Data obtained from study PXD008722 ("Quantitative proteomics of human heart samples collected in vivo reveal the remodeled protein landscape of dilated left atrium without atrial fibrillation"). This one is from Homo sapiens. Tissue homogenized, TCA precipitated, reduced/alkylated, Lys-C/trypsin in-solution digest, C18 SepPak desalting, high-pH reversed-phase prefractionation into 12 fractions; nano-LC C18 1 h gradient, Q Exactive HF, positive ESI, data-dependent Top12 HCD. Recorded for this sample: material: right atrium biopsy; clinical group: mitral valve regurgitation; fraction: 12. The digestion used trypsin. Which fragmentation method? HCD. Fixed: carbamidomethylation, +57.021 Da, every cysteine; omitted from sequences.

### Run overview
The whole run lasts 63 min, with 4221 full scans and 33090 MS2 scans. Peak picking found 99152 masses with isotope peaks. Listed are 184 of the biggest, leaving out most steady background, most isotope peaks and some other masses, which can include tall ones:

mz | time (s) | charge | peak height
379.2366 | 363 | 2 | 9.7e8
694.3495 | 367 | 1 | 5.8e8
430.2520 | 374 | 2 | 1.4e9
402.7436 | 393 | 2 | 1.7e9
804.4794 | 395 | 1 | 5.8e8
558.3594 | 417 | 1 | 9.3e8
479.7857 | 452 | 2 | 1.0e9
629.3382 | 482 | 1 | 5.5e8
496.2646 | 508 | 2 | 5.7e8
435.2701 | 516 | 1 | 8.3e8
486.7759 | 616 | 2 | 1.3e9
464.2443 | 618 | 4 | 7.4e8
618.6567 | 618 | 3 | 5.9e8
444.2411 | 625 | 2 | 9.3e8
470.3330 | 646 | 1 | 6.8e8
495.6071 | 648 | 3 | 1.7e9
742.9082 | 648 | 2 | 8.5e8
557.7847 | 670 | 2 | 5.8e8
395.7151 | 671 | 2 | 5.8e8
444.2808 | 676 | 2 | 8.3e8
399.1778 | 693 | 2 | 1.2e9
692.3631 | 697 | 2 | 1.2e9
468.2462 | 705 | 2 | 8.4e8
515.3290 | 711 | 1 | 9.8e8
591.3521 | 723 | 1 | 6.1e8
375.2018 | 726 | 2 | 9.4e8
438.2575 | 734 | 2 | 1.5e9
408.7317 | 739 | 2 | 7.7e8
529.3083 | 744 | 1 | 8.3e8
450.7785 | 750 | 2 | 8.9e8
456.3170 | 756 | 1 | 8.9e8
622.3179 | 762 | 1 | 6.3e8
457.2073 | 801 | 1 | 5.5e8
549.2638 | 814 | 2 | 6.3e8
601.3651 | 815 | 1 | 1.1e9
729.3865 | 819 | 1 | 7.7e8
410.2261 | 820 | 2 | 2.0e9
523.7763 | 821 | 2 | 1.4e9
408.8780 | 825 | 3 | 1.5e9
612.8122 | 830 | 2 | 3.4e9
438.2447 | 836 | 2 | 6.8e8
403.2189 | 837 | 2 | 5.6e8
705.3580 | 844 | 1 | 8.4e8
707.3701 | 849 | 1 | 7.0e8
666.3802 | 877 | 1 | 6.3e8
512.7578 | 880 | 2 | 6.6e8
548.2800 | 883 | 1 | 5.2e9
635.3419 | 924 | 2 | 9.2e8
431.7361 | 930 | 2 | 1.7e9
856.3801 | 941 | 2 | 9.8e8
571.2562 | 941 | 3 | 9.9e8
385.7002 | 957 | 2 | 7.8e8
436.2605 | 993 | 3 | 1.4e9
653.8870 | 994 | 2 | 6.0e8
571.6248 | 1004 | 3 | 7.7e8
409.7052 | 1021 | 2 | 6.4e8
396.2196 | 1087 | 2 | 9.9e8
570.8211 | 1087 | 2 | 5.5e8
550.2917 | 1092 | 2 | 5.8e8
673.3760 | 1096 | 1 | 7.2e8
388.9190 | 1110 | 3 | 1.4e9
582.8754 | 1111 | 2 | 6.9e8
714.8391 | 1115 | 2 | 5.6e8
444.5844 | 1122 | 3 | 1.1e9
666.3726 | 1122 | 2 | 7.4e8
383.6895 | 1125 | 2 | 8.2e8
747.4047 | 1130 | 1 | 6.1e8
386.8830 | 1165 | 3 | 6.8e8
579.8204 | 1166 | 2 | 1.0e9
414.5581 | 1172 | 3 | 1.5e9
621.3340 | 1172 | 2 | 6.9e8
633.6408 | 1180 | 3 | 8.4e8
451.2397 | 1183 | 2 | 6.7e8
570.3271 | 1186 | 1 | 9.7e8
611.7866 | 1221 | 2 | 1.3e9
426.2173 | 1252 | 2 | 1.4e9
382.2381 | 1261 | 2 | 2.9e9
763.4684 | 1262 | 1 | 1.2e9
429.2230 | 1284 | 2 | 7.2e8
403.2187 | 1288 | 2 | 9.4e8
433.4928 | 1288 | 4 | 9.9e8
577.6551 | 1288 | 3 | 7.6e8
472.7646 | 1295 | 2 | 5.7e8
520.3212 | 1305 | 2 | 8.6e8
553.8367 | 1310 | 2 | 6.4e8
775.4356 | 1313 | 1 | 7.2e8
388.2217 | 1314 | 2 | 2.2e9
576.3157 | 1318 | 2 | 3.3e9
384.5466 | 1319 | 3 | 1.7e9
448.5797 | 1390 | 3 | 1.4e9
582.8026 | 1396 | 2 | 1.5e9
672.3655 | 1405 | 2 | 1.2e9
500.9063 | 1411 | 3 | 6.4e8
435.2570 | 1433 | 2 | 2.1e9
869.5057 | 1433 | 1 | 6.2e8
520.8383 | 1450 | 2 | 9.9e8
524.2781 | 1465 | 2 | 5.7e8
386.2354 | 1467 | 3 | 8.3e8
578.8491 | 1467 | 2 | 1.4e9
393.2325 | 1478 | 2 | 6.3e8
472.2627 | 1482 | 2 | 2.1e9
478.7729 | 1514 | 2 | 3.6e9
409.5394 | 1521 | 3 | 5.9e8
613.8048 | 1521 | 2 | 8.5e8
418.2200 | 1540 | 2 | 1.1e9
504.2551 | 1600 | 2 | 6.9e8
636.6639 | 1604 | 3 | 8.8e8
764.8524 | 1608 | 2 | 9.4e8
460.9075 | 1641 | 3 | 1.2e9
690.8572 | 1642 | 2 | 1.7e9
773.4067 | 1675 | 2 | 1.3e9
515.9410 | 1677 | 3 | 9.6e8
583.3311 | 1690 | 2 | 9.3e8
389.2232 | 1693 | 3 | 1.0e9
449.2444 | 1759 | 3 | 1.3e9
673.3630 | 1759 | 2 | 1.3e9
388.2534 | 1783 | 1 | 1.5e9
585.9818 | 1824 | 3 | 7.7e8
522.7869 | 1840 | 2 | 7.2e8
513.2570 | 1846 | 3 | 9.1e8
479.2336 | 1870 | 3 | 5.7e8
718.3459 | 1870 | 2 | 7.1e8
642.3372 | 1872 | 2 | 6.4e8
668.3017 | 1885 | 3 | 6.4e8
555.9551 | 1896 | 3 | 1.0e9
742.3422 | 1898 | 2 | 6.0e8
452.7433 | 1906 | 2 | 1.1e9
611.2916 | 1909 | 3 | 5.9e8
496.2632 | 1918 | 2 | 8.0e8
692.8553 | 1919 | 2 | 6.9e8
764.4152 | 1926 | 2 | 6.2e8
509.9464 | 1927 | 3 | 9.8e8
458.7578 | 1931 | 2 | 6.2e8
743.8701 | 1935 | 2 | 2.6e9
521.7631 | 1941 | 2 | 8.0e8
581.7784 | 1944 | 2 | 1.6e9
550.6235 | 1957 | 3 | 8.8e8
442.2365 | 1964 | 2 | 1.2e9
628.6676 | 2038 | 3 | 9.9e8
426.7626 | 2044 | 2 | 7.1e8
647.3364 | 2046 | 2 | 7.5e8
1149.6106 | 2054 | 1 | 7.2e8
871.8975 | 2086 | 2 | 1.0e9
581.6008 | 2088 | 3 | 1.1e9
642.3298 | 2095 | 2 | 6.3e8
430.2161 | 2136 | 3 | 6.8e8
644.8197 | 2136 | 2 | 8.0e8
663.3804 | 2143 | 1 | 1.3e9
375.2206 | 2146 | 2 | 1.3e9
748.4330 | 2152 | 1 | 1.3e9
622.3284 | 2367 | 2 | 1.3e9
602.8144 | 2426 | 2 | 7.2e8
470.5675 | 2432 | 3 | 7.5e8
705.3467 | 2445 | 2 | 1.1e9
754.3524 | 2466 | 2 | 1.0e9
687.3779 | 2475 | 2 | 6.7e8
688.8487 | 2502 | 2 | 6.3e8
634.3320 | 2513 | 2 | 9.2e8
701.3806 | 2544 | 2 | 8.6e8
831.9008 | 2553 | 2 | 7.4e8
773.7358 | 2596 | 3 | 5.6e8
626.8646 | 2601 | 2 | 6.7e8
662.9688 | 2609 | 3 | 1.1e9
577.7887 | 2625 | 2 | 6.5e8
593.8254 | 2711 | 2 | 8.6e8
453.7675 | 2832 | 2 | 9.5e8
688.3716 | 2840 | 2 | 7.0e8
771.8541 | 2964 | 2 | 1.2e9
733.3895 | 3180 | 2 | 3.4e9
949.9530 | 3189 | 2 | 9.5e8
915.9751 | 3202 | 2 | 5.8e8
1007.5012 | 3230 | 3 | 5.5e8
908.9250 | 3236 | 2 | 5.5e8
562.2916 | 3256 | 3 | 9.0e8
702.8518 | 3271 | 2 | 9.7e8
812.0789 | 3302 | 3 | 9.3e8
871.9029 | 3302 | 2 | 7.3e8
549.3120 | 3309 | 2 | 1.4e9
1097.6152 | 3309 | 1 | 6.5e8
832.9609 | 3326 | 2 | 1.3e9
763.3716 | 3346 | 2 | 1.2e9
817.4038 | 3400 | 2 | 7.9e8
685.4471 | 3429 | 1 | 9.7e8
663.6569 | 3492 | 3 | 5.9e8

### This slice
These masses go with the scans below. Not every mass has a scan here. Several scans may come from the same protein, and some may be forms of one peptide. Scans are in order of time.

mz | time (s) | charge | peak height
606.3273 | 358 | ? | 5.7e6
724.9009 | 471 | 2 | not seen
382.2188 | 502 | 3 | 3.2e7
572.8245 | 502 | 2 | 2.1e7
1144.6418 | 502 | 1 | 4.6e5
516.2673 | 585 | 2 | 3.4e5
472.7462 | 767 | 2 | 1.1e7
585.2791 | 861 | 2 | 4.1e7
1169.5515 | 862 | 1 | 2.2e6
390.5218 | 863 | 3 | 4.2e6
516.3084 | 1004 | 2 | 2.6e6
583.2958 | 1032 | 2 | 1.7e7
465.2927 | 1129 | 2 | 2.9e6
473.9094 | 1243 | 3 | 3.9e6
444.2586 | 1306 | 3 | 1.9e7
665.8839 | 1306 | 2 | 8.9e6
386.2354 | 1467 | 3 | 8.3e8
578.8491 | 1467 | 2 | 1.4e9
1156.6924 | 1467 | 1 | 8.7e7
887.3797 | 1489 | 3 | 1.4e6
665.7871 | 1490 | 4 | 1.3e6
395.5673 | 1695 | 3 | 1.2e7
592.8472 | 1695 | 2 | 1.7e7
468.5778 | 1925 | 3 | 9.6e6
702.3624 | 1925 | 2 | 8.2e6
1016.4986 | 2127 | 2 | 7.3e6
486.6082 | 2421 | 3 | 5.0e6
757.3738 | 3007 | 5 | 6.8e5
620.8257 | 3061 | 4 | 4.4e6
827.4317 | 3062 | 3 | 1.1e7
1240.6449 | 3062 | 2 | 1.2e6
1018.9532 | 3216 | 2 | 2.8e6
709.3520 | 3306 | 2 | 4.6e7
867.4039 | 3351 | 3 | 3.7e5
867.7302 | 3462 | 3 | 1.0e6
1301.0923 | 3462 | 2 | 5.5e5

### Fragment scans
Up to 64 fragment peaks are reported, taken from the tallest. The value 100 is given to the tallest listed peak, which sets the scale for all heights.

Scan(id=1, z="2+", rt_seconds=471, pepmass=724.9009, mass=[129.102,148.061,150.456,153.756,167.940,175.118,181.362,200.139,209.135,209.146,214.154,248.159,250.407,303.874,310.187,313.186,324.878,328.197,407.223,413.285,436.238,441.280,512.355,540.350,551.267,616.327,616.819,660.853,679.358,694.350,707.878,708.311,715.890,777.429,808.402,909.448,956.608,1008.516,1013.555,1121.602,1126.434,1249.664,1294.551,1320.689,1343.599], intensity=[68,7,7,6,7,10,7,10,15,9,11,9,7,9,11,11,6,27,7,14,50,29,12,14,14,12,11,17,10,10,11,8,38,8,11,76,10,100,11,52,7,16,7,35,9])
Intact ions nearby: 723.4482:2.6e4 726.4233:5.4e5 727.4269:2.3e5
Shortlist:
1. KAQIVTEKN[Deamidated]TSTK, probability 99%
Protein: Reticulon-4 (RTN4, Q9NQC3)
Annotation: y9 (1008.516), y8 (909.448), y1-H2O (129.102), y10 (1121.602), y4 (436.238), precursor-H2O²⁺ (715.890), y12 (1320.689), b4 (441.280), b3 (328.197), y12²⁺ (660.853), y11 (1249.664), b5 (540.350), y5 (551.267), a4 (413.285), a5 (512.355), y11-H2O²⁺ (616.327), b9 (1013.555), internal AQI (313.186), b3-H2O (310.187), y11-NH3²⁺ (616.819), y7 (808.402), b2 (200.139), y6 (679.358), y2 (248.159)

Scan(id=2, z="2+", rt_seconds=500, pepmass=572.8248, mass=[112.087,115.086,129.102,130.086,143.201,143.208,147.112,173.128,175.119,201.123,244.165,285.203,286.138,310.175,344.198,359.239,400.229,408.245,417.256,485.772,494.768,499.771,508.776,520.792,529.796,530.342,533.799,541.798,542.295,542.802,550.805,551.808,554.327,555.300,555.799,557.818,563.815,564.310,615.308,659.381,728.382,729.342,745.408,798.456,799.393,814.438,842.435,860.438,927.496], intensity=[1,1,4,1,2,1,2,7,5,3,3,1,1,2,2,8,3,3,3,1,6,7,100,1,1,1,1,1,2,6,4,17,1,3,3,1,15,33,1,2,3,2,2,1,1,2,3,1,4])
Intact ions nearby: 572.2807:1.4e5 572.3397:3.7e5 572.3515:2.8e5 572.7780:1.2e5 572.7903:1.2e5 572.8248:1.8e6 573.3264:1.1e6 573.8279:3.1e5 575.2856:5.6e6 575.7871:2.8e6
Shortlist:
1. SLERENIRK, probability 95%
Protein: Protein FAM136A (FAM136A, Q96C01)
Annotation: precursor-NH3²⁺ (564.310), precursor-H2O²⁺ (563.815), b8²⁺ (499.771), a2 (173.128), y1-H2O (129.102), y7-NH3 (927.496), y6²⁺ (408.245), b7 (842.435), b2 (201.123), y1 (147.112), y5 (659.381), a7 (814.438), y4 (530.342), y6-NH3 (798.456), y8-NH3²⁺ (520.792), immonium R-NH3 (112.087), b5 (615.308), y1-NH3 (130.086), y2-H2O (285.203)

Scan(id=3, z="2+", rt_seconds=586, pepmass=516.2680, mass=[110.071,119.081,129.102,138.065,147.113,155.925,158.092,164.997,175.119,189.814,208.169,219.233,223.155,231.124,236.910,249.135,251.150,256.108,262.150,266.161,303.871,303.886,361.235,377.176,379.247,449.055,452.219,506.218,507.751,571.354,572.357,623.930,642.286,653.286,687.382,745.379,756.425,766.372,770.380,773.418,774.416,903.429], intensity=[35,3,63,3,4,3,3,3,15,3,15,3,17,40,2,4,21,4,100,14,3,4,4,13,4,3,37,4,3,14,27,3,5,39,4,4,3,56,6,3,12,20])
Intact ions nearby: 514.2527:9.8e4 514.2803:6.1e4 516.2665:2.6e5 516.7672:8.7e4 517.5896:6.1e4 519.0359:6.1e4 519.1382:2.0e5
Shortlist:
1. KHLFEN[Deamidated]SR, probability 99%
Protein: Outer mitochondrial transmembrane helix translocase (ATAD1, Q8NBU5)
Annotation: y2 (262.150), y6 (766.372), y5 (653.286), y7²⁺ (452.219), immonium H (110.071), internal HL (251.150), y7 (903.429), internal HL-CO (223.155), y1 (175.119), b2 (266.161), y3 (377.176), b6 (770.380), b3-H2O (361.235), y4 (506.218), b2-NH3 (249.135), b3 (379.247), precursor-NH3²⁺ (507.751), y1-NH3 (158.092)

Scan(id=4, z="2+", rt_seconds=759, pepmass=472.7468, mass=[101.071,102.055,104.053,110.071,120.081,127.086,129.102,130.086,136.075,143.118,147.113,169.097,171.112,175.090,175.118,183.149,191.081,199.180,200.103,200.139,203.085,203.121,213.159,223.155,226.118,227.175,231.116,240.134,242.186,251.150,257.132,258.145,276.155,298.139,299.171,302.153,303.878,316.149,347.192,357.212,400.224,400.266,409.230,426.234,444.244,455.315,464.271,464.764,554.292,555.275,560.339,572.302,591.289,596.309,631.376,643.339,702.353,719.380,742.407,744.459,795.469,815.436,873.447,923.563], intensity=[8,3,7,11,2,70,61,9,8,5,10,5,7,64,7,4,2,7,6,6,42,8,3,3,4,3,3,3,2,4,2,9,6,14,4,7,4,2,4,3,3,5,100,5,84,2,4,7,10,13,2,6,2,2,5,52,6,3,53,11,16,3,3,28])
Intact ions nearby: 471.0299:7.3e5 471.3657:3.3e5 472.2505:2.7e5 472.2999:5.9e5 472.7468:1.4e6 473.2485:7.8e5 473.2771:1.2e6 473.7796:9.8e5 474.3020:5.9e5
Shortlist:
1. AMVAQPAEK, probability 99%
Protein: Protein Niban 1 (NIBAN1, Q9BZQ8)
Annotation: y4 (444.244), a2 (175.090), y1-H2O (129.102), y7 (742.407), y6 (643.339), b2 (203.085), internal PAE (298.139), y5-NH3 (555.275), y1 (147.113), y5-H2O (554.292), y1-NH3 (130.086), y2-H2O (258.145), internal MV-CO (203.121), immonium Q (101.071), b3 (302.153), internal VA (171.112), immonium M (104.053), y2 (276.155), internal AQ (200.103), y5 (572.302), internal VA-CO (143.118), internal PA (169.097), y4-H2O (426.234), y3 (347.192), internal VAQ (299.171), internal QP (226.118), y8 (873.447), internal MV (231.116), immonium E (102.055)

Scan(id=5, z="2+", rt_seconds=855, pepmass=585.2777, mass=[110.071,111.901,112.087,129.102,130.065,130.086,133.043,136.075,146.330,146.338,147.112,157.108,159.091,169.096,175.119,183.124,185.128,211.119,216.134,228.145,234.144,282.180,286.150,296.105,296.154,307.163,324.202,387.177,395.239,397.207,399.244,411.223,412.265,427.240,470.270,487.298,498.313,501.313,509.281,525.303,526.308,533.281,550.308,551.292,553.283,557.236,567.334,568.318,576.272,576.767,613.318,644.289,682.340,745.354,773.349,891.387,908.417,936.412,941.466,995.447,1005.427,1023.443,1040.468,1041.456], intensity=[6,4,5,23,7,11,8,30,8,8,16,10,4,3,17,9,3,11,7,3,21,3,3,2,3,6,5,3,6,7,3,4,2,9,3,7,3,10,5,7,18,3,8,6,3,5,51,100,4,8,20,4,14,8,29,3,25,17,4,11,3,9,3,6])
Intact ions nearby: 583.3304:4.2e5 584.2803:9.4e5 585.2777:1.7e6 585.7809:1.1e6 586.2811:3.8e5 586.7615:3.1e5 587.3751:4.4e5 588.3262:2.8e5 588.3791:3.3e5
Shortlist:
1. RAQAWCYSK, probability 99%
Protein: Ras-related protein Rab-7a (RAB7A, P51149)
Annotation: immonium Y (136.075), b6 (773.349), a7 (908.417), y1-H2O (129.102), y2 (234.144), b5 (613.318), b7 (936.412), y1 (147.112), a8 (995.447), b2-NH3 (211.119), y1-NH3 (130.086), b4 (427.240), b8 (1023.443), precursor-NH3²⁺ (576.767), immonium C(cam) (133.043), a6 (745.354), y2-H2O (216.134), y3 (397.207), b5²⁺ (307.163), immonium R-NH3 (112.087), y4 (557.236), precursor-H2O²⁺ (576.272), immonium W (159.091), a4 (399.244), b2 (228.145), b6²⁺ (387.177), b8-H2O (1005.427)

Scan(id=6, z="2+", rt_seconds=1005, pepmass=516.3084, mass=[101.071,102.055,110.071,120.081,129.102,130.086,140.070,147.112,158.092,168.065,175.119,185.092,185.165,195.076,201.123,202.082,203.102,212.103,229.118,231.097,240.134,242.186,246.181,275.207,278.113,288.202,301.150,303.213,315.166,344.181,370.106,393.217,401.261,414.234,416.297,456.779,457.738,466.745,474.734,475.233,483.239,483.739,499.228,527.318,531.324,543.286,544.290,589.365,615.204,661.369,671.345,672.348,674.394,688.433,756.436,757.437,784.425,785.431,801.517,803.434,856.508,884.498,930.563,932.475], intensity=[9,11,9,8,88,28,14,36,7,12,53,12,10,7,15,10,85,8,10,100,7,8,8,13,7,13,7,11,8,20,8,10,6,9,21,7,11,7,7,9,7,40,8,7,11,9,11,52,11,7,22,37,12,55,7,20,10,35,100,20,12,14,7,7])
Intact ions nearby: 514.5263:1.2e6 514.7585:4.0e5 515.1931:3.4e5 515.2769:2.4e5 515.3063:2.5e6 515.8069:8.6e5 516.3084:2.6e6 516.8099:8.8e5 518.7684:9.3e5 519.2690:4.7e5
Shortlist:
1. TQ[Deamidated]LVSNLKK, probability 99%
Protein: Aspartate aminotransferase, mitochondrial (GOT2, P00505)
Annotation: b2 (231.097), y7 (801.517), y1-H2O (129.102), a2 (203.102), y6 (688.433), y5 (589.365), y1 (147.112), y1-NH3 (130.086), b3 (344.181), y2 (275.207), internal SN (202.082), internal LVSN (414.234), internal LK (242.186), internal SNL (315.166), y8-H2O²⁺ (456.779), y8 (930.563), internal VSN (301.150), y7²⁺ (401.261)

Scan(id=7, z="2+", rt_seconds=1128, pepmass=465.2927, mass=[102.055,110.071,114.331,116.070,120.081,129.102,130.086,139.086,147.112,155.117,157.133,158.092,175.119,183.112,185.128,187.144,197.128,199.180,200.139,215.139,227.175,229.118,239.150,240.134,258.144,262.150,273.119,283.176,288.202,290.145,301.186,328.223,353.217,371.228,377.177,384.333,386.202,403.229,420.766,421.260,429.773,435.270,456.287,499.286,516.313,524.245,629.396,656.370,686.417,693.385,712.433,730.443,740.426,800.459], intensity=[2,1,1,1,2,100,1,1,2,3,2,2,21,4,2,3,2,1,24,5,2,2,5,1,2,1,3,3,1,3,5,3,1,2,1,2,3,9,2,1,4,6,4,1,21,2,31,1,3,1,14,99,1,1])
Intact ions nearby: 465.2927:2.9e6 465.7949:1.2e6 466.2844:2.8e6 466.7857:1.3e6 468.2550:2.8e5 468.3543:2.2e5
Shortlist:
1. AKTLLIDR, probability 99%
Protein: Reticulon-4 (RTN4, Q9NQC3)
Annotation: y6 (730.443), y5 (629.396), b2 (200.139), y1 (175.119), y4 (516.313), y6-H2O (712.433), y3 (403.229), internal TL (215.139), b3 (301.186), b2-NH3 (183.112), y7²⁺ (429.773), precursor-H2O²⁺ (456.287), b3-H2O (283.176), internal TLL (328.223), y3-NH3 (386.202), y2-NH3 (273.119), internal TL-CO (187.144), y2 (290.145), internal ID (229.118), internal TL-H2O (197.128), y7-H2O²⁺ (420.766), y1-NH3 (158.092), internal LL (227.175), y7-NH3²⁺ (421.260), internal LL-CO (199.180), y4-NH3 (499.286)

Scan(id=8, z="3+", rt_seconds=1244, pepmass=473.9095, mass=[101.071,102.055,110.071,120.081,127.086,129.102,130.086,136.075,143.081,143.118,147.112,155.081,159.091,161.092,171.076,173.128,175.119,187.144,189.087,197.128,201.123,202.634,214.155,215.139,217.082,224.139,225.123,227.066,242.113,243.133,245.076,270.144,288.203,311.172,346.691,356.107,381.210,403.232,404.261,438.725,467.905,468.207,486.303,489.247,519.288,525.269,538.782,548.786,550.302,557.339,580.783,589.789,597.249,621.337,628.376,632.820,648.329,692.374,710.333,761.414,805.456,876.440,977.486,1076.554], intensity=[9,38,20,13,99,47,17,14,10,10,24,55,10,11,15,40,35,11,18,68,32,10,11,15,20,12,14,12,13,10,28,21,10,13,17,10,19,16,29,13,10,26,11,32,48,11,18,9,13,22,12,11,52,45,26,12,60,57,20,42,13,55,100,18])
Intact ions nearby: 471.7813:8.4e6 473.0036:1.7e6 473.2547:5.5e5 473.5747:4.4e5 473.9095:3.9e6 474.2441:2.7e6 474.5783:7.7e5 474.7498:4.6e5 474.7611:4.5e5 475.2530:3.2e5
Shortlist:
1. QLEDELAAM[Oxidation]QKK, probability 99%
Protein: Tropomyosin alpha-3 chain (TPM3, P06753)
Annotation: y6 (692.374), b5-H2O (597.249), y1-H2O (129.102), y5 (621.337), immonium E (102.055), y6-CH4SO (628.376), b4-H2O (468.207), y1 (147.112), y5-CH4SO (557.339), b6-H2O (710.333), y6²⁺ (346.691), y1-NH3 (130.086), y7²⁺ (403.232), b2-NH3 (225.123), y5²⁺ (311.172), y7 (805.456), y4 (550.302), b2-H2O (224.139), y10-H2O²⁺ (580.783), y10²⁺ (589.789), y9²⁺ (525.269), y4-CH4SO (486.303), a2 (214.155), precursor-H2O³⁺ (467.905), a1 (101.071)
Another precursor seems to contribute: GPSTVTDLEDTKR, charge 3, m/z 473.58; its peaks: b2 (155.081), y1 (175.119), b3 (242.113), y3 (404.261), y4 (519.288), y5 (648.329), y6 (761.414), y7 (876.440), y8 (977.486), y9 (1076.554)

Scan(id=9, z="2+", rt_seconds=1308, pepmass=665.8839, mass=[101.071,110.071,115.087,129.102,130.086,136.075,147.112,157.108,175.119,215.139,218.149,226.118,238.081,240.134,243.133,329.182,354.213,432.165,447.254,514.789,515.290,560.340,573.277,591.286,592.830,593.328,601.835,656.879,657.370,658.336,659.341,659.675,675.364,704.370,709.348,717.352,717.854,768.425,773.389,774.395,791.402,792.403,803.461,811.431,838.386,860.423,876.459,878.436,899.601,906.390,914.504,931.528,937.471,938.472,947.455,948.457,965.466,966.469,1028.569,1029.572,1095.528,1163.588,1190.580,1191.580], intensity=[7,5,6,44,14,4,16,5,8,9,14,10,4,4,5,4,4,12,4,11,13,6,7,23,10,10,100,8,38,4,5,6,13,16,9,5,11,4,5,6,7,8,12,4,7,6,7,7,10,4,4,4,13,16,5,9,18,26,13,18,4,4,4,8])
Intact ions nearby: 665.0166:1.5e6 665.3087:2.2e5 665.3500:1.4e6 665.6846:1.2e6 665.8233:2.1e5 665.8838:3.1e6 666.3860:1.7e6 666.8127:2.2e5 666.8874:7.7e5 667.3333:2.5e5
Shortlist:
1. RCDIIIISGRK, probability 98%
Protein: Vigilin (HDLBP, Q00341)
Annotation: y1-H2O (129.102), precursor-NH3²⁺ (657.370), y1 (147.112), y1-NH3 (130.086), b9 (1028.569), b9²⁺ M+1 (515.290), b3 (432.165), b9²⁺ (514.789), b10²⁺ M+1 (593.328), y8 (899.601), b10²⁺ (592.830), precursor-H2O²⁺ (656.879), y5 (560.340), b5 (658.336)

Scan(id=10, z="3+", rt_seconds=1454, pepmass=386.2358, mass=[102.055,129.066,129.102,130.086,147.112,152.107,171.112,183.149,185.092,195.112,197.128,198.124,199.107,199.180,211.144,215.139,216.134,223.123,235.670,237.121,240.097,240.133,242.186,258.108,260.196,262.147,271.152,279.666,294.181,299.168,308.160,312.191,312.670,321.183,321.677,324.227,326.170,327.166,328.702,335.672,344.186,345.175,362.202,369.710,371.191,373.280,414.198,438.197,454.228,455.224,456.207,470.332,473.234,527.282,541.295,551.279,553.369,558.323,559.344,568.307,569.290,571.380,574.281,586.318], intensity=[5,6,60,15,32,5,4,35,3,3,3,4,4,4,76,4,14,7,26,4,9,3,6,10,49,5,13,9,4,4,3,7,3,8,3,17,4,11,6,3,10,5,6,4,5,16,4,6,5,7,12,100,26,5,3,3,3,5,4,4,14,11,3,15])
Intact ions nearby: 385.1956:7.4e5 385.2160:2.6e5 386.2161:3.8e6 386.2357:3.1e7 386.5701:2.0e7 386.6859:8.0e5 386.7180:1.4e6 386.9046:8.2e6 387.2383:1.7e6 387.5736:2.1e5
Shortlist:
1. SKEQLTPLIK, probability 99%
Protein: Apolipoprotein A-II (APOA2, P02652)
Annotation: y4 (470.332), internal PL (211.144), y1-H2O (129.102), y2 (260.196), internal PL-CO (183.149), y1 (147.112), y4²⁺ (235.670), b4 (473.234), internal PLI (324.227), y3 (373.280), b5 (586.318), y1-NH3 (130.086), b2 (216.134), b5-NH3 (569.290), b4-NH3 (456.207), y5 (571.380), b3-H2O (327.166), b6²⁺ (344.186), internal EQ (258.108), internal EQ-H2O (240.097), internal LTP (312.191), b4-H2O (455.224), y2-H2O (242.186), b3 (345.175), a5 (558.323), immonium E (102.055), internal EQL (371.191), internal LT (215.139), b5-H2O (568.307), b2-H2O (198.124), b2-NH3 (199.107), b4²⁺ (237.121), internal LTP-H2O (294.181), y5-H2O (553.369), b6-NH3²⁺ (335.672), internal LT-H2O (197.128)

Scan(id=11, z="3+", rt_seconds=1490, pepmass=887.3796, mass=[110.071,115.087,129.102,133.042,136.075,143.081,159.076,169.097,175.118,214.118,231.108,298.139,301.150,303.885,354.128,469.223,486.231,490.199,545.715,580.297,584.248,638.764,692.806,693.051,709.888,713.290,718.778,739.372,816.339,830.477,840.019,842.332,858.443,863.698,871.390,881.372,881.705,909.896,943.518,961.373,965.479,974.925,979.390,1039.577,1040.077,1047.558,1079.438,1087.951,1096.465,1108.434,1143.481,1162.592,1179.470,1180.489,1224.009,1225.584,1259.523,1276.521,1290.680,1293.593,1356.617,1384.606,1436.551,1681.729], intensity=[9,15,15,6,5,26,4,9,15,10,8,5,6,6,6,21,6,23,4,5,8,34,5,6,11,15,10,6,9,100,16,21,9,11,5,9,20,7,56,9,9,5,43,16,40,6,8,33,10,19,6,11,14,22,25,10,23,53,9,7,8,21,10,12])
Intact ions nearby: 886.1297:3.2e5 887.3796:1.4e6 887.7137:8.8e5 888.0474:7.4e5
Shortlist:
1. AAASGQPRPEMQCPAEHEEDMYR, probability 99%
Protein: Ubiquitin thioesterase otulin (OTULIN, Q96BN8)
Annotation: y10 (1276.521), y7 (979.390), y10²⁺ (638.764), y17²⁺ (1087.951), b2 (143.081), y20²⁺ (1224.009), y21²⁺ (1259.523), y7²⁺ (490.199), y19²⁺ (1180.489), b13 (1384.606), y3 (469.223), y6 (842.332), precursor-NH3³⁺ (881.705), y8 (1108.434), y21³⁺ (840.019), a2 (115.087), y1 (175.118), y5 (713.290), y9 (1179.470), b16 (1681.729), y22³⁺ (863.698), b3 (214.118), b20²⁺ (1096.465), y11²⁺ (718.778), y11 (1436.551), b10 (965.479), y15²⁺ (961.373), immonium H (110.071), precursor-H2O³⁺ (881.372), y20³⁺ (816.339), internal PA (169.097), y17-NH3²⁺ (1079.438), a13 (1356.617), y4 (584.248), b17²⁺ (909.896), b6 (486.231), immonium C(cam) (133.042), b4 (301.150), immonium Y (136.075), b13²⁺ (692.806), internal PAE (298.139), y8-H2O²⁺ (545.715), internal AS (159.076)

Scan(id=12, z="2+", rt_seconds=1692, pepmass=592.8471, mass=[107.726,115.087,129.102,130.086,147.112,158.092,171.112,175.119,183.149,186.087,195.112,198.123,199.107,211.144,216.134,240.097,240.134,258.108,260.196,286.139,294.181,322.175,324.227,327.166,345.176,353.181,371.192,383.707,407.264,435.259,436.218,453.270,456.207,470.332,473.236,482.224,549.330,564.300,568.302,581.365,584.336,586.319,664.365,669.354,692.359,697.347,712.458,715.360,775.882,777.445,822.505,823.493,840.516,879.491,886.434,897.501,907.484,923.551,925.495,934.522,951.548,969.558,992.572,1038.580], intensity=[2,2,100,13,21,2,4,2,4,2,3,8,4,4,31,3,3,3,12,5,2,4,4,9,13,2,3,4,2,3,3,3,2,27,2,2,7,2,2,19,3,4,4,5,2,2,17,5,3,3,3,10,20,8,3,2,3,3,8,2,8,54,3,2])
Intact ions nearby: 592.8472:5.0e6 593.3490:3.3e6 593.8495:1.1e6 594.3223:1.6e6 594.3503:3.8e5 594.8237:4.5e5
Compared with scan 10, this peptide measures about 27.99 Da heavier. Shared peaks include that scan's b2, b3, b4, b5, y1, y2 and y4.
Shortlist:
1. SKEQLT[Formyl]PLIK, probability 90%
Protein: Apolipoprotein A-II (APOA2, P02652)
Annotation: y1-H2O (129.102), y8 (969.558), b2 (216.134), y4 (470.332), y1 (147.112), y7 (840.516), y5-H2O (581.365), y6 (712.458), b3 (345.176), y1-NH3 (130.086), y2 (260.196), y7-NH3 (823.493), b3-H2O (327.166), y8-H2O (951.548), b8 (925.495), b2-H2O (198.123), y9²⁺ (549.330), b6 (715.360), internal PL (211.144), internal PL-CO (183.149), b2-NH3 (199.107), b5 (586.319), internal PLI (324.227), y7-H2O (822.505), internal EQ (258.108), internal EQL (371.192), internal EQ-H2O (240.097), b8-H2O (907.484), internal LT[Formyl]PL (453.270), precursor-NH3²⁺ (584.336), internal EQL-H2O (353.181), b9 (1038.580), b4 (473.236), b4-NH3 (456.207), b6-H2O (697.347), a8 (897.501), b5-H2O (568.302)

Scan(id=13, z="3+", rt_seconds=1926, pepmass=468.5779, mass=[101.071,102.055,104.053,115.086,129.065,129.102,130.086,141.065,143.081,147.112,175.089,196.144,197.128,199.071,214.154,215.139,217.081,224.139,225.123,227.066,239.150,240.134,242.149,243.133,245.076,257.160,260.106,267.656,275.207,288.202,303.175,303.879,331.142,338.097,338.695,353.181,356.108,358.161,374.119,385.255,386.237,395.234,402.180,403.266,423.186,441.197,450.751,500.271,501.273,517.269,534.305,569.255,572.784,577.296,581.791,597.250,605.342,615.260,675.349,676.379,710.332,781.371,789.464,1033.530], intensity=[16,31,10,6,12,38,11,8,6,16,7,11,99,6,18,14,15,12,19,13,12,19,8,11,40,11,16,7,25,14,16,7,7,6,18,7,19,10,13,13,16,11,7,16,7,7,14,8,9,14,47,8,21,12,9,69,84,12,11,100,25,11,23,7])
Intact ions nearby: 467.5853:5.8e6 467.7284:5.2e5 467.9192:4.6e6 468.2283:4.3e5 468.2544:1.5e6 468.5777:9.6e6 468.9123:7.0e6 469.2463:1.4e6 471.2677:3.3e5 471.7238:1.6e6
Against scan 8, this peptide measures about 15.99 Da lighter. The peaks in common include that scan's y1. Shifted by that mass, divided by the ion's charge: scan 8's y4 to 534.305, y5 to 605.342, y5²⁺ to 303.175, y6 to 676.379, y6²⁺ to 338.695.
Shortlist:
1. QLEDELAAMQKK, probability 99%
Protein: Tropomyosin alpha-3 chain (TPM3, P06753)
Annotation: y6 (676.379), y5 (605.342), b5-H2O (597.250), y4 (534.305), internal ED (245.076), y1-H2O (129.102), immonium E (102.055), b6-H2O (710.332), y2 (275.207), y7 (789.464), y10-H2O²⁺ (572.784), b2-NH3 (225.123), internal EDE-H2O (356.108), y6²⁺ (338.695), a2 (214.154), y5²⁺ (303.175), a1 (101.071), internal MQ (260.106), y3 (403.266), y3-NH3 (386.237), y1 (147.112), internal ED-CO (217.081), internal LE-CO (215.139), y9²⁺ (517.269), y8-H2O²⁺ (450.751), internal EDE (374.119), y3-H2O (385.255), internal ED-H2O (227.066), b2-H2O (224.139), b5 (615.260), y1-NH3 (130.086), internal LE (243.133), y7²⁺ (395.234), internal QK (257.160), b7-H2O (781.371), immonium M (104.053), internal LED (358.161), y10²⁺ (581.791), b2 (242.149), y4²⁺ (267.656), b3-H2O (353.181), internal AMQ (331.142), internal AAMQ (402.180), y9 (1033.530), internal AA (143.081), internal AA-CO (115.086)

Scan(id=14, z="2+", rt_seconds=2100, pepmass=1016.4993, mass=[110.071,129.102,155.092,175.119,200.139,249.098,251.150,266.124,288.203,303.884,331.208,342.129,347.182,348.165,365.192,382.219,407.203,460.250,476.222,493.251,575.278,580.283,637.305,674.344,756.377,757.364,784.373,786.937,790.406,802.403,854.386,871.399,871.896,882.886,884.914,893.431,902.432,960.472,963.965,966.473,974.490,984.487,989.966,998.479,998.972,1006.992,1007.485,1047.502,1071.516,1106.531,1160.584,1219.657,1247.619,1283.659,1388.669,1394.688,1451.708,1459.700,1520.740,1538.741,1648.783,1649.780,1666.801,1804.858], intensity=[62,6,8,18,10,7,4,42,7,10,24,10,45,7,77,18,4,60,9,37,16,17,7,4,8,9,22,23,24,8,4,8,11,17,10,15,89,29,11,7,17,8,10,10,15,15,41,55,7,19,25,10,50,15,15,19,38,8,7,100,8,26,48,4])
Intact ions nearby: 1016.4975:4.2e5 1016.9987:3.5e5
Shortlist: unassigned
Several fragments fit a peptide of similar m/z: NLHQSGFSLSGTQVDEGVR, charge 2, m/z 1016.00; its peaks: y1 (175.119), y3 (331.208), b3 (365.192), y4 (460.250), b4 (493.251), y5 (575.278), b5 (580.283), b6 (637.305), y6 (674.344), b7 (784.373), y7 (802.403), b8 (871.399), y9 (960.472), b9 (984.487), y10 (1047.502), b10 (1071.516), y11 (1160.584), y12 (1247.619), y13 (1394.688), y14 (1451.708), y15 (1538.741), y16 (1666.801)

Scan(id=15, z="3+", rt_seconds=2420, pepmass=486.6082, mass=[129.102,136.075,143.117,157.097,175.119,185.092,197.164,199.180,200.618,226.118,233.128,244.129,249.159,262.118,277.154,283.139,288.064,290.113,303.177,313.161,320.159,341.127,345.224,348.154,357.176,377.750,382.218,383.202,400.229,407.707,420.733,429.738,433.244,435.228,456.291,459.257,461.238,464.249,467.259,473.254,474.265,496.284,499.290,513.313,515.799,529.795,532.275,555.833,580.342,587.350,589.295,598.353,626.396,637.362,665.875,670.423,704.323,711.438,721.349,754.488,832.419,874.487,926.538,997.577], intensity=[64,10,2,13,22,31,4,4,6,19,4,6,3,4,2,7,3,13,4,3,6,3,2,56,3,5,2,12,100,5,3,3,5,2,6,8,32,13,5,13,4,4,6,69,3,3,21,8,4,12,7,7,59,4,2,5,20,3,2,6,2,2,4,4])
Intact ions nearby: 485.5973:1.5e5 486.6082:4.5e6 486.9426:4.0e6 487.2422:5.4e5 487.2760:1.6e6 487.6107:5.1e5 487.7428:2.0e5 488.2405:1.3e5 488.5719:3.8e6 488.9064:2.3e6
Shortlist: unknown

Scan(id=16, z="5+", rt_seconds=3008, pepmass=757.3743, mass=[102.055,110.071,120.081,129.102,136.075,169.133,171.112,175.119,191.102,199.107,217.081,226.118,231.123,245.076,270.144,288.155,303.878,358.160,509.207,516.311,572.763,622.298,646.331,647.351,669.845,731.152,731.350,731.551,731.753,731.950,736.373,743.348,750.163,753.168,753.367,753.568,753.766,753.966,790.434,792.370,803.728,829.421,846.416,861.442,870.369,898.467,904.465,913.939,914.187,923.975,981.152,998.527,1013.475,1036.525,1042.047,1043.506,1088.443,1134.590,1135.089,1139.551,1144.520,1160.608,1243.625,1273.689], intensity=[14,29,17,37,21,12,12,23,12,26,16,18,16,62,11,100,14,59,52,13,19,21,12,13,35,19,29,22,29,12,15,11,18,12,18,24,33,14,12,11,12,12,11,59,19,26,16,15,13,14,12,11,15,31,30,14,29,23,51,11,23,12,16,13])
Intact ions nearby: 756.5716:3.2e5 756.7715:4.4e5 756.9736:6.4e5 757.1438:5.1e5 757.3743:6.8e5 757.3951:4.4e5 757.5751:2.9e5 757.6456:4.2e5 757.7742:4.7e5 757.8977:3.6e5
Shortlist:
1. HNLFEDNM[Oxidation]ALPSESVSSLTDLKPPTGSNQASPARR, probability 90%
Protein: Protein Niban 1 (NIBAN1, Q9BZQ8)
Annotation: internal SSL (288.155), y25³⁺ (861.442), b8²⁺ (509.207), y22²⁺ (1135.089), y13²⁺ (669.845), precursor-H2O⁵⁺ (753.766), y20²⁺ (1042.047), b9 (1088.443), immonium H (110.071), y17²⁺ (898.467), y1 (175.119), b7 (870.369), immonium F (120.081), immonium E (102.055), precursor-NH3⁵⁺ (753.966), y15²⁺ (790.434), internal SSL-H2O (270.144), y19²⁺ (998.527)

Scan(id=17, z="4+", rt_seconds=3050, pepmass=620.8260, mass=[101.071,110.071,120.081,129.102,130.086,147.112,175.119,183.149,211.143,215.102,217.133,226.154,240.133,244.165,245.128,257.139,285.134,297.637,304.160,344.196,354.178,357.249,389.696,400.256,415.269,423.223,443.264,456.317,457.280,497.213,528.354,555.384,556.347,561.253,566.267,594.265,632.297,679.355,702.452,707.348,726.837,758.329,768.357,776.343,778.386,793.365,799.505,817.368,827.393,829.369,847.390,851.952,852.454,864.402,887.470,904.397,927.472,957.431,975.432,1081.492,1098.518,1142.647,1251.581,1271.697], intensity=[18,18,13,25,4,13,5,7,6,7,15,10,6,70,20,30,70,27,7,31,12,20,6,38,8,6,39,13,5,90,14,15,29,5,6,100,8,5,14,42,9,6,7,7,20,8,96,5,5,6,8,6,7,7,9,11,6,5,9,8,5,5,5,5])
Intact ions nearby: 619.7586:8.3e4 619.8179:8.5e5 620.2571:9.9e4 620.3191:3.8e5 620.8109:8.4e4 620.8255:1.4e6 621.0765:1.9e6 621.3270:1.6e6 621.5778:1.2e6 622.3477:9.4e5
Shortlist:
1. HFPDPLASSEKENTQPFVVLPK, probability 99%
Protein: Protein Niban 1 (NIBAN1, Q9BZQ8)
Annotation: b5 (594.265), y7 (799.505), b4 (497.213), y2 (244.165), b2 (285.134), b6 (707.348), internal PFVV (443.264), y7²⁺ (400.256), internal PFV (344.196), a2 (257.139), internal PFVVL (556.347), b5²⁺ (297.637), y1-H2O (129.102), y3 (357.249), internal FP (245.128), b7 (778.386), immonium Q (101.071), immonium H (110.071), y5 (555.384), internal FP-CO (217.133), y6 (702.452), y4 (456.317), immonium F (120.081), y1 (147.112), b6²⁺ (354.178), y2-H2O (226.154), y16²⁺ (887.470), b13²⁺ (726.837), b10 (1081.492), y15²⁺ M+1 (852.454), b14-H2O²⁺ (768.357), internal PL-CO (183.149), b7²⁺ (389.696), internal PDPL (423.223), y15²⁺ (851.952), internal PL (211.143), a5 (566.267), y10 (1142.647), a6 (679.355), y11 (1271.697), y1-NH3 (130.086)

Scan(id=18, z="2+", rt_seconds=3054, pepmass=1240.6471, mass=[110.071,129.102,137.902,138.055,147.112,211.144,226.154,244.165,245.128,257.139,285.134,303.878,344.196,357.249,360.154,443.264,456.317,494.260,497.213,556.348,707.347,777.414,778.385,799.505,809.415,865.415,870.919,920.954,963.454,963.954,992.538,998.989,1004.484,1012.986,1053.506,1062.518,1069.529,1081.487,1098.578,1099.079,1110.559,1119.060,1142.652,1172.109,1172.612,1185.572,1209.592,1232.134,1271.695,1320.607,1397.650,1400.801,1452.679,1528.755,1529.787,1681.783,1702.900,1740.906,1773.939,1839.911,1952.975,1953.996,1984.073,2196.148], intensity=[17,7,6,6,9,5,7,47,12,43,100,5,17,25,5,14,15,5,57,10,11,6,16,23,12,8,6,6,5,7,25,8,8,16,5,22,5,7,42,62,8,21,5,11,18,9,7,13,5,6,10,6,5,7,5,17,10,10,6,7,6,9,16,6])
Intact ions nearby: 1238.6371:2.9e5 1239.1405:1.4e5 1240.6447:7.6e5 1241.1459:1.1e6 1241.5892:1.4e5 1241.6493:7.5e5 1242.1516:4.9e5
Same neutral mass as scan 17, in a different charge state and at about the same time. Recurring here: scan 17's b10, y1, y2, y3, y4, y7, y10 and y11.
Shortlist:
1. HFPDPLASSEKENTQPFVVLPK, probability 99%
Protein: Protein Niban 1 (NIBAN1, Q9BZQ8)
Annotation: b2 (285.134), y20²⁺ M+1 (1099.079), b4 (497.213), y2 (244.165), a2 (257.139), y20²⁺ (1098.578), y18²⁺ (992.538), y3 (357.249), y7 (799.505), b19²⁺ (1062.518), b20²⁺ (1119.060), y21²⁺ M+1 (1172.612), b15 (1681.783), internal PFV (344.196), immonium H (110.071), b18²⁺ (1012.986), b7 (778.385), y18 (1984.073), y4 (456.317), internal PFVV (443.264), precursor-NH3²⁺ (1232.134), internal FP (245.128), b6 (707.347), y21²⁺ (1172.109), internal PFVVL (556.348), y15 (1702.900), y1 (147.112), b8 (865.415), b20-NH3²⁺ (1110.559), y1-H2O (129.102), b10 (1081.487), y2-H2O (226.154), b11 (1209.592), b17²⁺ M+1 (963.954), y20 (2196.148), b12-H2O (1320.607), y16 (1773.939), internal PDPLA (494.260), internal FPD (360.154), b19-H2O²⁺ (1053.506), y10 (1142.652), b17²⁺ (963.454), b13 (1452.679), internal PL (211.144), y11 (1271.695)

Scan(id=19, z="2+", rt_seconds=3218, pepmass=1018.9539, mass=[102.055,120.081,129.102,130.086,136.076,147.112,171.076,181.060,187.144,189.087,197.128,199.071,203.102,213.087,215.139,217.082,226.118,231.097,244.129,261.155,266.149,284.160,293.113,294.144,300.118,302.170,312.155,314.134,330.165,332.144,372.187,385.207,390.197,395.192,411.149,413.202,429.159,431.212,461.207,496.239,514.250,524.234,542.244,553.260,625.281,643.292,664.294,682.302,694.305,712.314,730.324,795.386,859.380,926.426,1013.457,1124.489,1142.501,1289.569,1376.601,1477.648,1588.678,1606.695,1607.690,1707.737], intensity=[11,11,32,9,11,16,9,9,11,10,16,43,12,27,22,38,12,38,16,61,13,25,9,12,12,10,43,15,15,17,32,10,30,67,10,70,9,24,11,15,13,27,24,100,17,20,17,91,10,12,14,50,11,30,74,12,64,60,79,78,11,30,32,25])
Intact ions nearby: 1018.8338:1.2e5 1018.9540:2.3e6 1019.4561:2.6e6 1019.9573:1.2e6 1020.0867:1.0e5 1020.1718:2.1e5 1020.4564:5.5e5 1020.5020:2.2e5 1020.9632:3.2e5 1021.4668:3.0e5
Shortlist:
1. ESLTETSFESMIEYENK, probability 99%
Protein: Reticulon-4 (RTN4, Q9NQC3)
Annotation: y4 (553.260), y5 (682.302), y11 (1376.601), y12 (1477.648), y8 (1013.457), b4-H2O (413.202), y9 (1142.501), y2 (261.155), y10 (1289.569), y6 (795.386), b3-H2O (312.155), b2-H2O (199.071), internal TE (231.097), b2 (217.082), y13 M+1 (1607.690), y3-H2O (372.187), y1-H2O (129.102), y3 (390.197), y7 (926.426), y13 (1606.695), internal TE-H2O (213.087), y14 (1707.737), b5-H2O (542.244), b4 (431.212), internal LT (215.139), b6-H2O (643.292), internal TET (332.144), y5-H2O (664.294), internal LT-H2O (197.128), y1 (147.112), y2-NH3 (244.129), internal TET-H2O (314.134), b3 (330.165), b7-H2O (730.324), internal TE-CO (203.102), y9-H2O (1124.489), internal ESMI (461.207), internal LT-CO (187.144), y13-H2O (1588.678), a1 (102.055), immonium Y (136.076), immonium F (120.081), a2 (189.087), a3 (302.170), internal EY (293.113), y1-NH3 (130.086)

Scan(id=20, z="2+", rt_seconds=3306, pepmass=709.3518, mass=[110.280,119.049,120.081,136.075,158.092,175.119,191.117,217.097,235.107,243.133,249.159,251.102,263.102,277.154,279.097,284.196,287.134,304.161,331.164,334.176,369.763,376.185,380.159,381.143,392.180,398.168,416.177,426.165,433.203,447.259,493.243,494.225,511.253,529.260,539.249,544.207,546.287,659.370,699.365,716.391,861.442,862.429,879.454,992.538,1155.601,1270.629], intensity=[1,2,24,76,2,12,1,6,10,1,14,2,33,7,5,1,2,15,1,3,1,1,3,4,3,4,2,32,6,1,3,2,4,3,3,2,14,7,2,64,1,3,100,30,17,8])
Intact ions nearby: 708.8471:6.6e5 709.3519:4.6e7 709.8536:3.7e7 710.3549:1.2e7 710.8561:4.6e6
Shortlist:
1. FDYLYGILEER, probability 99%
Protein: Tripartite motif-containing protein 55 (TRIM55, Q9BYV6)
Annotation: y7 (879.454), immonium Y (136.075), y6 (716.391), b2 (263.102), b3 (426.165), y8 (992.538), immonium F (120.081), y9 (1155.601), y2 (304.161), y4 (546.287), internal YL-CO (249.159), y1 (175.119), a2 (235.107), y10 (1270.629), y5 (659.370), internal YL (277.154), y3 (433.203), internal DY (279.097), a4 (511.253), a3 (398.168), internal DYL (392.180), y7-NH3 (862.429), b4 (539.249), internal LYG (334.176), y4-NH3 (529.260), internal DY-CO (251.102), y6-NH3 (699.365), y1-NH3 (158.092), y2-NH3 (287.134), y3-NH3 (416.177), y7-H2O (861.442), internal LE (243.133), internal LYGI (447.259), internal GIL (284.196)

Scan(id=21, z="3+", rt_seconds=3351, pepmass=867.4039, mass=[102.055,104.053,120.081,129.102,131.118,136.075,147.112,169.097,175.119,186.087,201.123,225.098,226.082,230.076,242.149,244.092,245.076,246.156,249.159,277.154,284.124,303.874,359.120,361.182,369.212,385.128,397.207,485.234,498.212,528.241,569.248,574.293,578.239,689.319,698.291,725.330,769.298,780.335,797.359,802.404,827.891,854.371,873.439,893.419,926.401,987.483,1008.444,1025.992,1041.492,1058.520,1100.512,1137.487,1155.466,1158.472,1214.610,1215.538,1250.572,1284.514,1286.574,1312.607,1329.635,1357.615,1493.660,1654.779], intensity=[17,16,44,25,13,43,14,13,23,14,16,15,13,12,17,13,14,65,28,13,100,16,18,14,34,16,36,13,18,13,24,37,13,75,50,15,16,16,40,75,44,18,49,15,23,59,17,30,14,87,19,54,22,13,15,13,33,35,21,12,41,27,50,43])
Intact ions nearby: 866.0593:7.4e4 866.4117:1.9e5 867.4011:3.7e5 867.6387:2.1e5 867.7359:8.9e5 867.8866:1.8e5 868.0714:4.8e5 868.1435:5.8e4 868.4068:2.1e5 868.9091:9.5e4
Shortlist:
1. IYDDDFFQNLDGVANALDNVDAR, probability 99%
Protein: Ubiquitin-like modifier-activating enzyme 1 (UBA1, P22314)
Annotation: y10 (1058.520), y7 (802.404), y6 (689.319), y2 (246.156), y9 (987.483), y8 (873.439), immonium F (120.081), immonium Y (136.075), y13 (1329.635), y5 (574.293), a2 (249.159), y1 (175.119), b6 (769.298), y12 (1214.610), internal AN (186.087), y3 (361.182), y10-NH3 (1041.492), b9 (1158.472), b2 (277.154), y13-NH3 (1312.607), internal DN (230.076)

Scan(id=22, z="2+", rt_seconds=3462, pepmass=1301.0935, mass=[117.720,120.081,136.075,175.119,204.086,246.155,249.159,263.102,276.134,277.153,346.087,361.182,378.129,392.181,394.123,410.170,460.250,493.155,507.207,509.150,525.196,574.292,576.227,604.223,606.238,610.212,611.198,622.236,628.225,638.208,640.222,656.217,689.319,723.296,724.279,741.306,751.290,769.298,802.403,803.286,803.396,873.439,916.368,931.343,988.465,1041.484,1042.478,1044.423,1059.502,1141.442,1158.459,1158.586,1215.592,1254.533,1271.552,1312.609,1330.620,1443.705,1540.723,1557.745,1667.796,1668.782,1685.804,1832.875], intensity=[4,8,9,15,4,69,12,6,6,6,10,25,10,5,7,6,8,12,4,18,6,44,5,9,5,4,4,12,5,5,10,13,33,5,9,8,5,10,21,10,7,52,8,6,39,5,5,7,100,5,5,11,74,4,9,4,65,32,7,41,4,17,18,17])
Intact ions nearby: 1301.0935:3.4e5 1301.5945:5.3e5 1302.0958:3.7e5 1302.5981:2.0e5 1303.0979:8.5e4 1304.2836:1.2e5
Against scan 21, the neutral mass is about 0.98 Da heavier. The peaks in common include that scan's b6, y1, y2, y3, y5, y6, y7 and y8. Shifted by that mass: scan 21's y9 to 988.465, y10 to 1059.502, y12 to 1215.592, y13 to 1330.620.
Shortlist:
1. IYDDDFFQNLDGVAN[Deamidated]ALDNVDAR, probability 99%
Protein: Ubiquitin-like modifier-activating enzyme 1 (UBA1, P22314)
Annotation: y10 (1059.502), y12 (1215.592), y2 (246.155), y13 (1330.620), y8 (873.439), y5 (574.292), y15 (1557.745), y9 (988.465), y6 (689.319), y14 (1443.705), y3 (361.182), y7 (802.403), y16 (1685.804), internal YDDD (509.150), y17 (1832.875), y16-NH3 (1668.782), y1 (175.119), b5 (622.236), internal DDDF (493.155), a2 (249.159), internal DDD (346.087), internal DDF (378.129), b6 (769.298), immonium Y (136.075), b5-H2O (604.223), b10 (1271.552), immonium F (120.081), y4 (460.250), b7 (916.368), a6 (741.306), internal YDD (394.123), b8 (1044.423), y15-NH3 (1540.723), b2 (277.153), internal DDFF (525.196), internal DFF (410.170), internal FQ (276.134), internal DF (263.102), b6-H2O (751.290), b9-NH3 (1141.442), b3 (392.181), y10-NH3 (1042.478), y10-H2O (1041.484), y13-H2O (1312.609), b10-NH3 (1254.533), b4 (507.207), y16-H2O (1667.796)

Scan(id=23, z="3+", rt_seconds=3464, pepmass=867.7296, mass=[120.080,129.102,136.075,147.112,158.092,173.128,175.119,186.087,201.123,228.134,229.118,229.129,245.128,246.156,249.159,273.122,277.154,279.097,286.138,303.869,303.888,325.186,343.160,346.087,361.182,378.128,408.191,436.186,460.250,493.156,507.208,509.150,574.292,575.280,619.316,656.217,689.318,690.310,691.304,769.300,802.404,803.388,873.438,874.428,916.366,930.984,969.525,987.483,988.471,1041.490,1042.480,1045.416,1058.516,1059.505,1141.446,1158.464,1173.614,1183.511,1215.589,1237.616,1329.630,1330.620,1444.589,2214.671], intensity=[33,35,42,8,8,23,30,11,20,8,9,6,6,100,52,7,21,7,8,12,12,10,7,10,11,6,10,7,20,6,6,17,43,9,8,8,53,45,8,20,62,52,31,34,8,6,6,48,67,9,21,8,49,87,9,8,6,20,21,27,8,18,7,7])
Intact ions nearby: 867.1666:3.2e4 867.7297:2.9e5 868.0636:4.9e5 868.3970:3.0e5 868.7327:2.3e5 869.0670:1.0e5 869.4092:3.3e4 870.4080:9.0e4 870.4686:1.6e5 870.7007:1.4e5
The same neutral mass as scan 22, in a different charge state and at about the same time. The peaks in common include that scan's y5, y6, y7, y8, y9, y10, y12 and y13.
Shortlist:
1. IYDDDFFQNLDGVAN[Deamidated]ALDNVDAR, probability 80%
2. IYDDDFFQNLDGVANALDN[Deamidated]VDAR, probability 5%
Too few site-determining ions to place the modification firmly.
Protein: Ubiquitin-like modifier-activating enzyme 1 (UBA1, P22314)
Annotation, taking the likeliest candidate: y2 (246.156), y10 (1059.505), y9 (988.471), y7 (802.404), y6 (689.318), a2 (249.159), y5 (574.292), immonium Y (136.075), immonium F (120.080), y8 (873.438), y1 (175.119), b2 (277.154), y10-NH3 (1042.480), y12 (1215.589), internal LD-CO (201.123), b6 (769.300), y4 (460.250), y13 (1330.620), internal YDDD (509.150), y3 (361.182), internal DDD (346.087), internal LD (229.118), y10-H2O (1041.490), b9-NH3 (1141.446), internal LDG (286.138), y1-NH3 (158.092), internal NL (228.134), b9 (1158.464), b7 (916.366), internal YD (279.097), internal NLD (343.160), y2-NH3 (229.129), internal DDF (378.128), internal DDDF (493.156), b4 (507.208)

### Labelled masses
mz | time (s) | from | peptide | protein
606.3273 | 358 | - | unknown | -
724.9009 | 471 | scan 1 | KAQIVTEKN[Deamidated]TSTK | RTN4
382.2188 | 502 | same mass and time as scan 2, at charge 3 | SLERENIRK | FAM136A
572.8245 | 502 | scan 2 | SLERENIRK | FAM136A
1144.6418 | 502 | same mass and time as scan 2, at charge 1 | SLERENIRK | FAM136A
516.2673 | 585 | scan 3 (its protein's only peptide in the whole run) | KHLFEN[Deamidated]SR | ATAD1 (rests on one peptide)
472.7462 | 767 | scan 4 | AMVAQPAEK | NIBAN1
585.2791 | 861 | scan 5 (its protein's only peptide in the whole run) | RAQAWCYSK | RAB7A (rests on one peptide)
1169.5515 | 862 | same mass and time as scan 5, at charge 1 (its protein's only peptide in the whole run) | RAQAWCYSK | RAB7A (rests on one peptide)
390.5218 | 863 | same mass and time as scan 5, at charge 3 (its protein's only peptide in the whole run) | RAQAWCYSK | RAB7A (rests on one peptide)
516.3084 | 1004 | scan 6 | TQ[Deamidated]LVSNLKK | GOT2
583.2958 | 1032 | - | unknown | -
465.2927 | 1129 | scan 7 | AKTLLIDR | RTN4
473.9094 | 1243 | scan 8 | QLEDELAAM[Oxidation]QKK | TPM3
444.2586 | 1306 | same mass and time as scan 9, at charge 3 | RCDIIIISGRK | HDLBP
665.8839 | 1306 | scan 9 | RCDIIIISGRK | HDLBP
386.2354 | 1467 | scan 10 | SKEQLTPLIK | APOA2
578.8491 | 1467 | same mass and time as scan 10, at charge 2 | SKEQLTPLIK | APOA2
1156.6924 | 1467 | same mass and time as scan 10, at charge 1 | SKEQLTPLIK | APOA2
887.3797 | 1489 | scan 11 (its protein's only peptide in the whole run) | AAASGQPRPEMQCPAEHEEDMYR | OTULIN (rests on one peptide)
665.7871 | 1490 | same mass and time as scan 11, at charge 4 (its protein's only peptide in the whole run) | AAASGQPRPEMQCPAEHEEDMYR | OTULIN (rests on one peptide)
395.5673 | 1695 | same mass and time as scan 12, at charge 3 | SKEQLT[Formyl]PLIK | APOA2
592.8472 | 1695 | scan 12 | SKEQLT[Formyl]PLIK | APOA2
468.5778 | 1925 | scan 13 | QLEDELAAMQKK | TPM3
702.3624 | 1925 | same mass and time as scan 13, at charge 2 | QLEDELAAMQKK | TPM3
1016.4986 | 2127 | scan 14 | unknown | -
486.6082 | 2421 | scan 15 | unknown | -
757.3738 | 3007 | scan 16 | HNLFEDNM[Oxidation]ALPSESVSSLTDLKPPTGSNQASPARR | NIBAN1
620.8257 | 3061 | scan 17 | HFPDPLASSEKENTQPFVVLPK | NIBAN1
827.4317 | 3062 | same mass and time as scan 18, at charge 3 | HFPDPLASSEKENTQPFVVLPK | NIBAN1
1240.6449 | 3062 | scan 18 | HFPDPLASSEKENTQPFVVLPK | NIBAN1
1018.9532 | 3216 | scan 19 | ESLTETSFESMIEYENK | RTN4
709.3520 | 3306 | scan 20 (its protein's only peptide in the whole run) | FDYLYGILEER | TRIM55 (rests on one peptide)
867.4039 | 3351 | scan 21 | IYDDDFFQNLDGVANALDNVDAR | UBA1
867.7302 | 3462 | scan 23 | IYDDDFFQNLDGVAN[Deamidated]ALDNVDAR (site uncertain) | UBA1
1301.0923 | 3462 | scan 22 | IYDDDFFQNLDGVAN[Deamidated]ALDNVDAR | UBA1

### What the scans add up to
- Scans 1, 7 and 19: 3 peptides of Reticulon-4 (RTN4, Q9NQC3). These scans cover residues 280-287, 501-513 and 769-785 of its 1192 residues.
- Scans 4, 16, 17 and 18: 3 peptides of Protein Niban 1 (NIBAN1, Q9BZQ8). These scans cover residues 139-160, 329-337 and 566-600 of its 928 residues.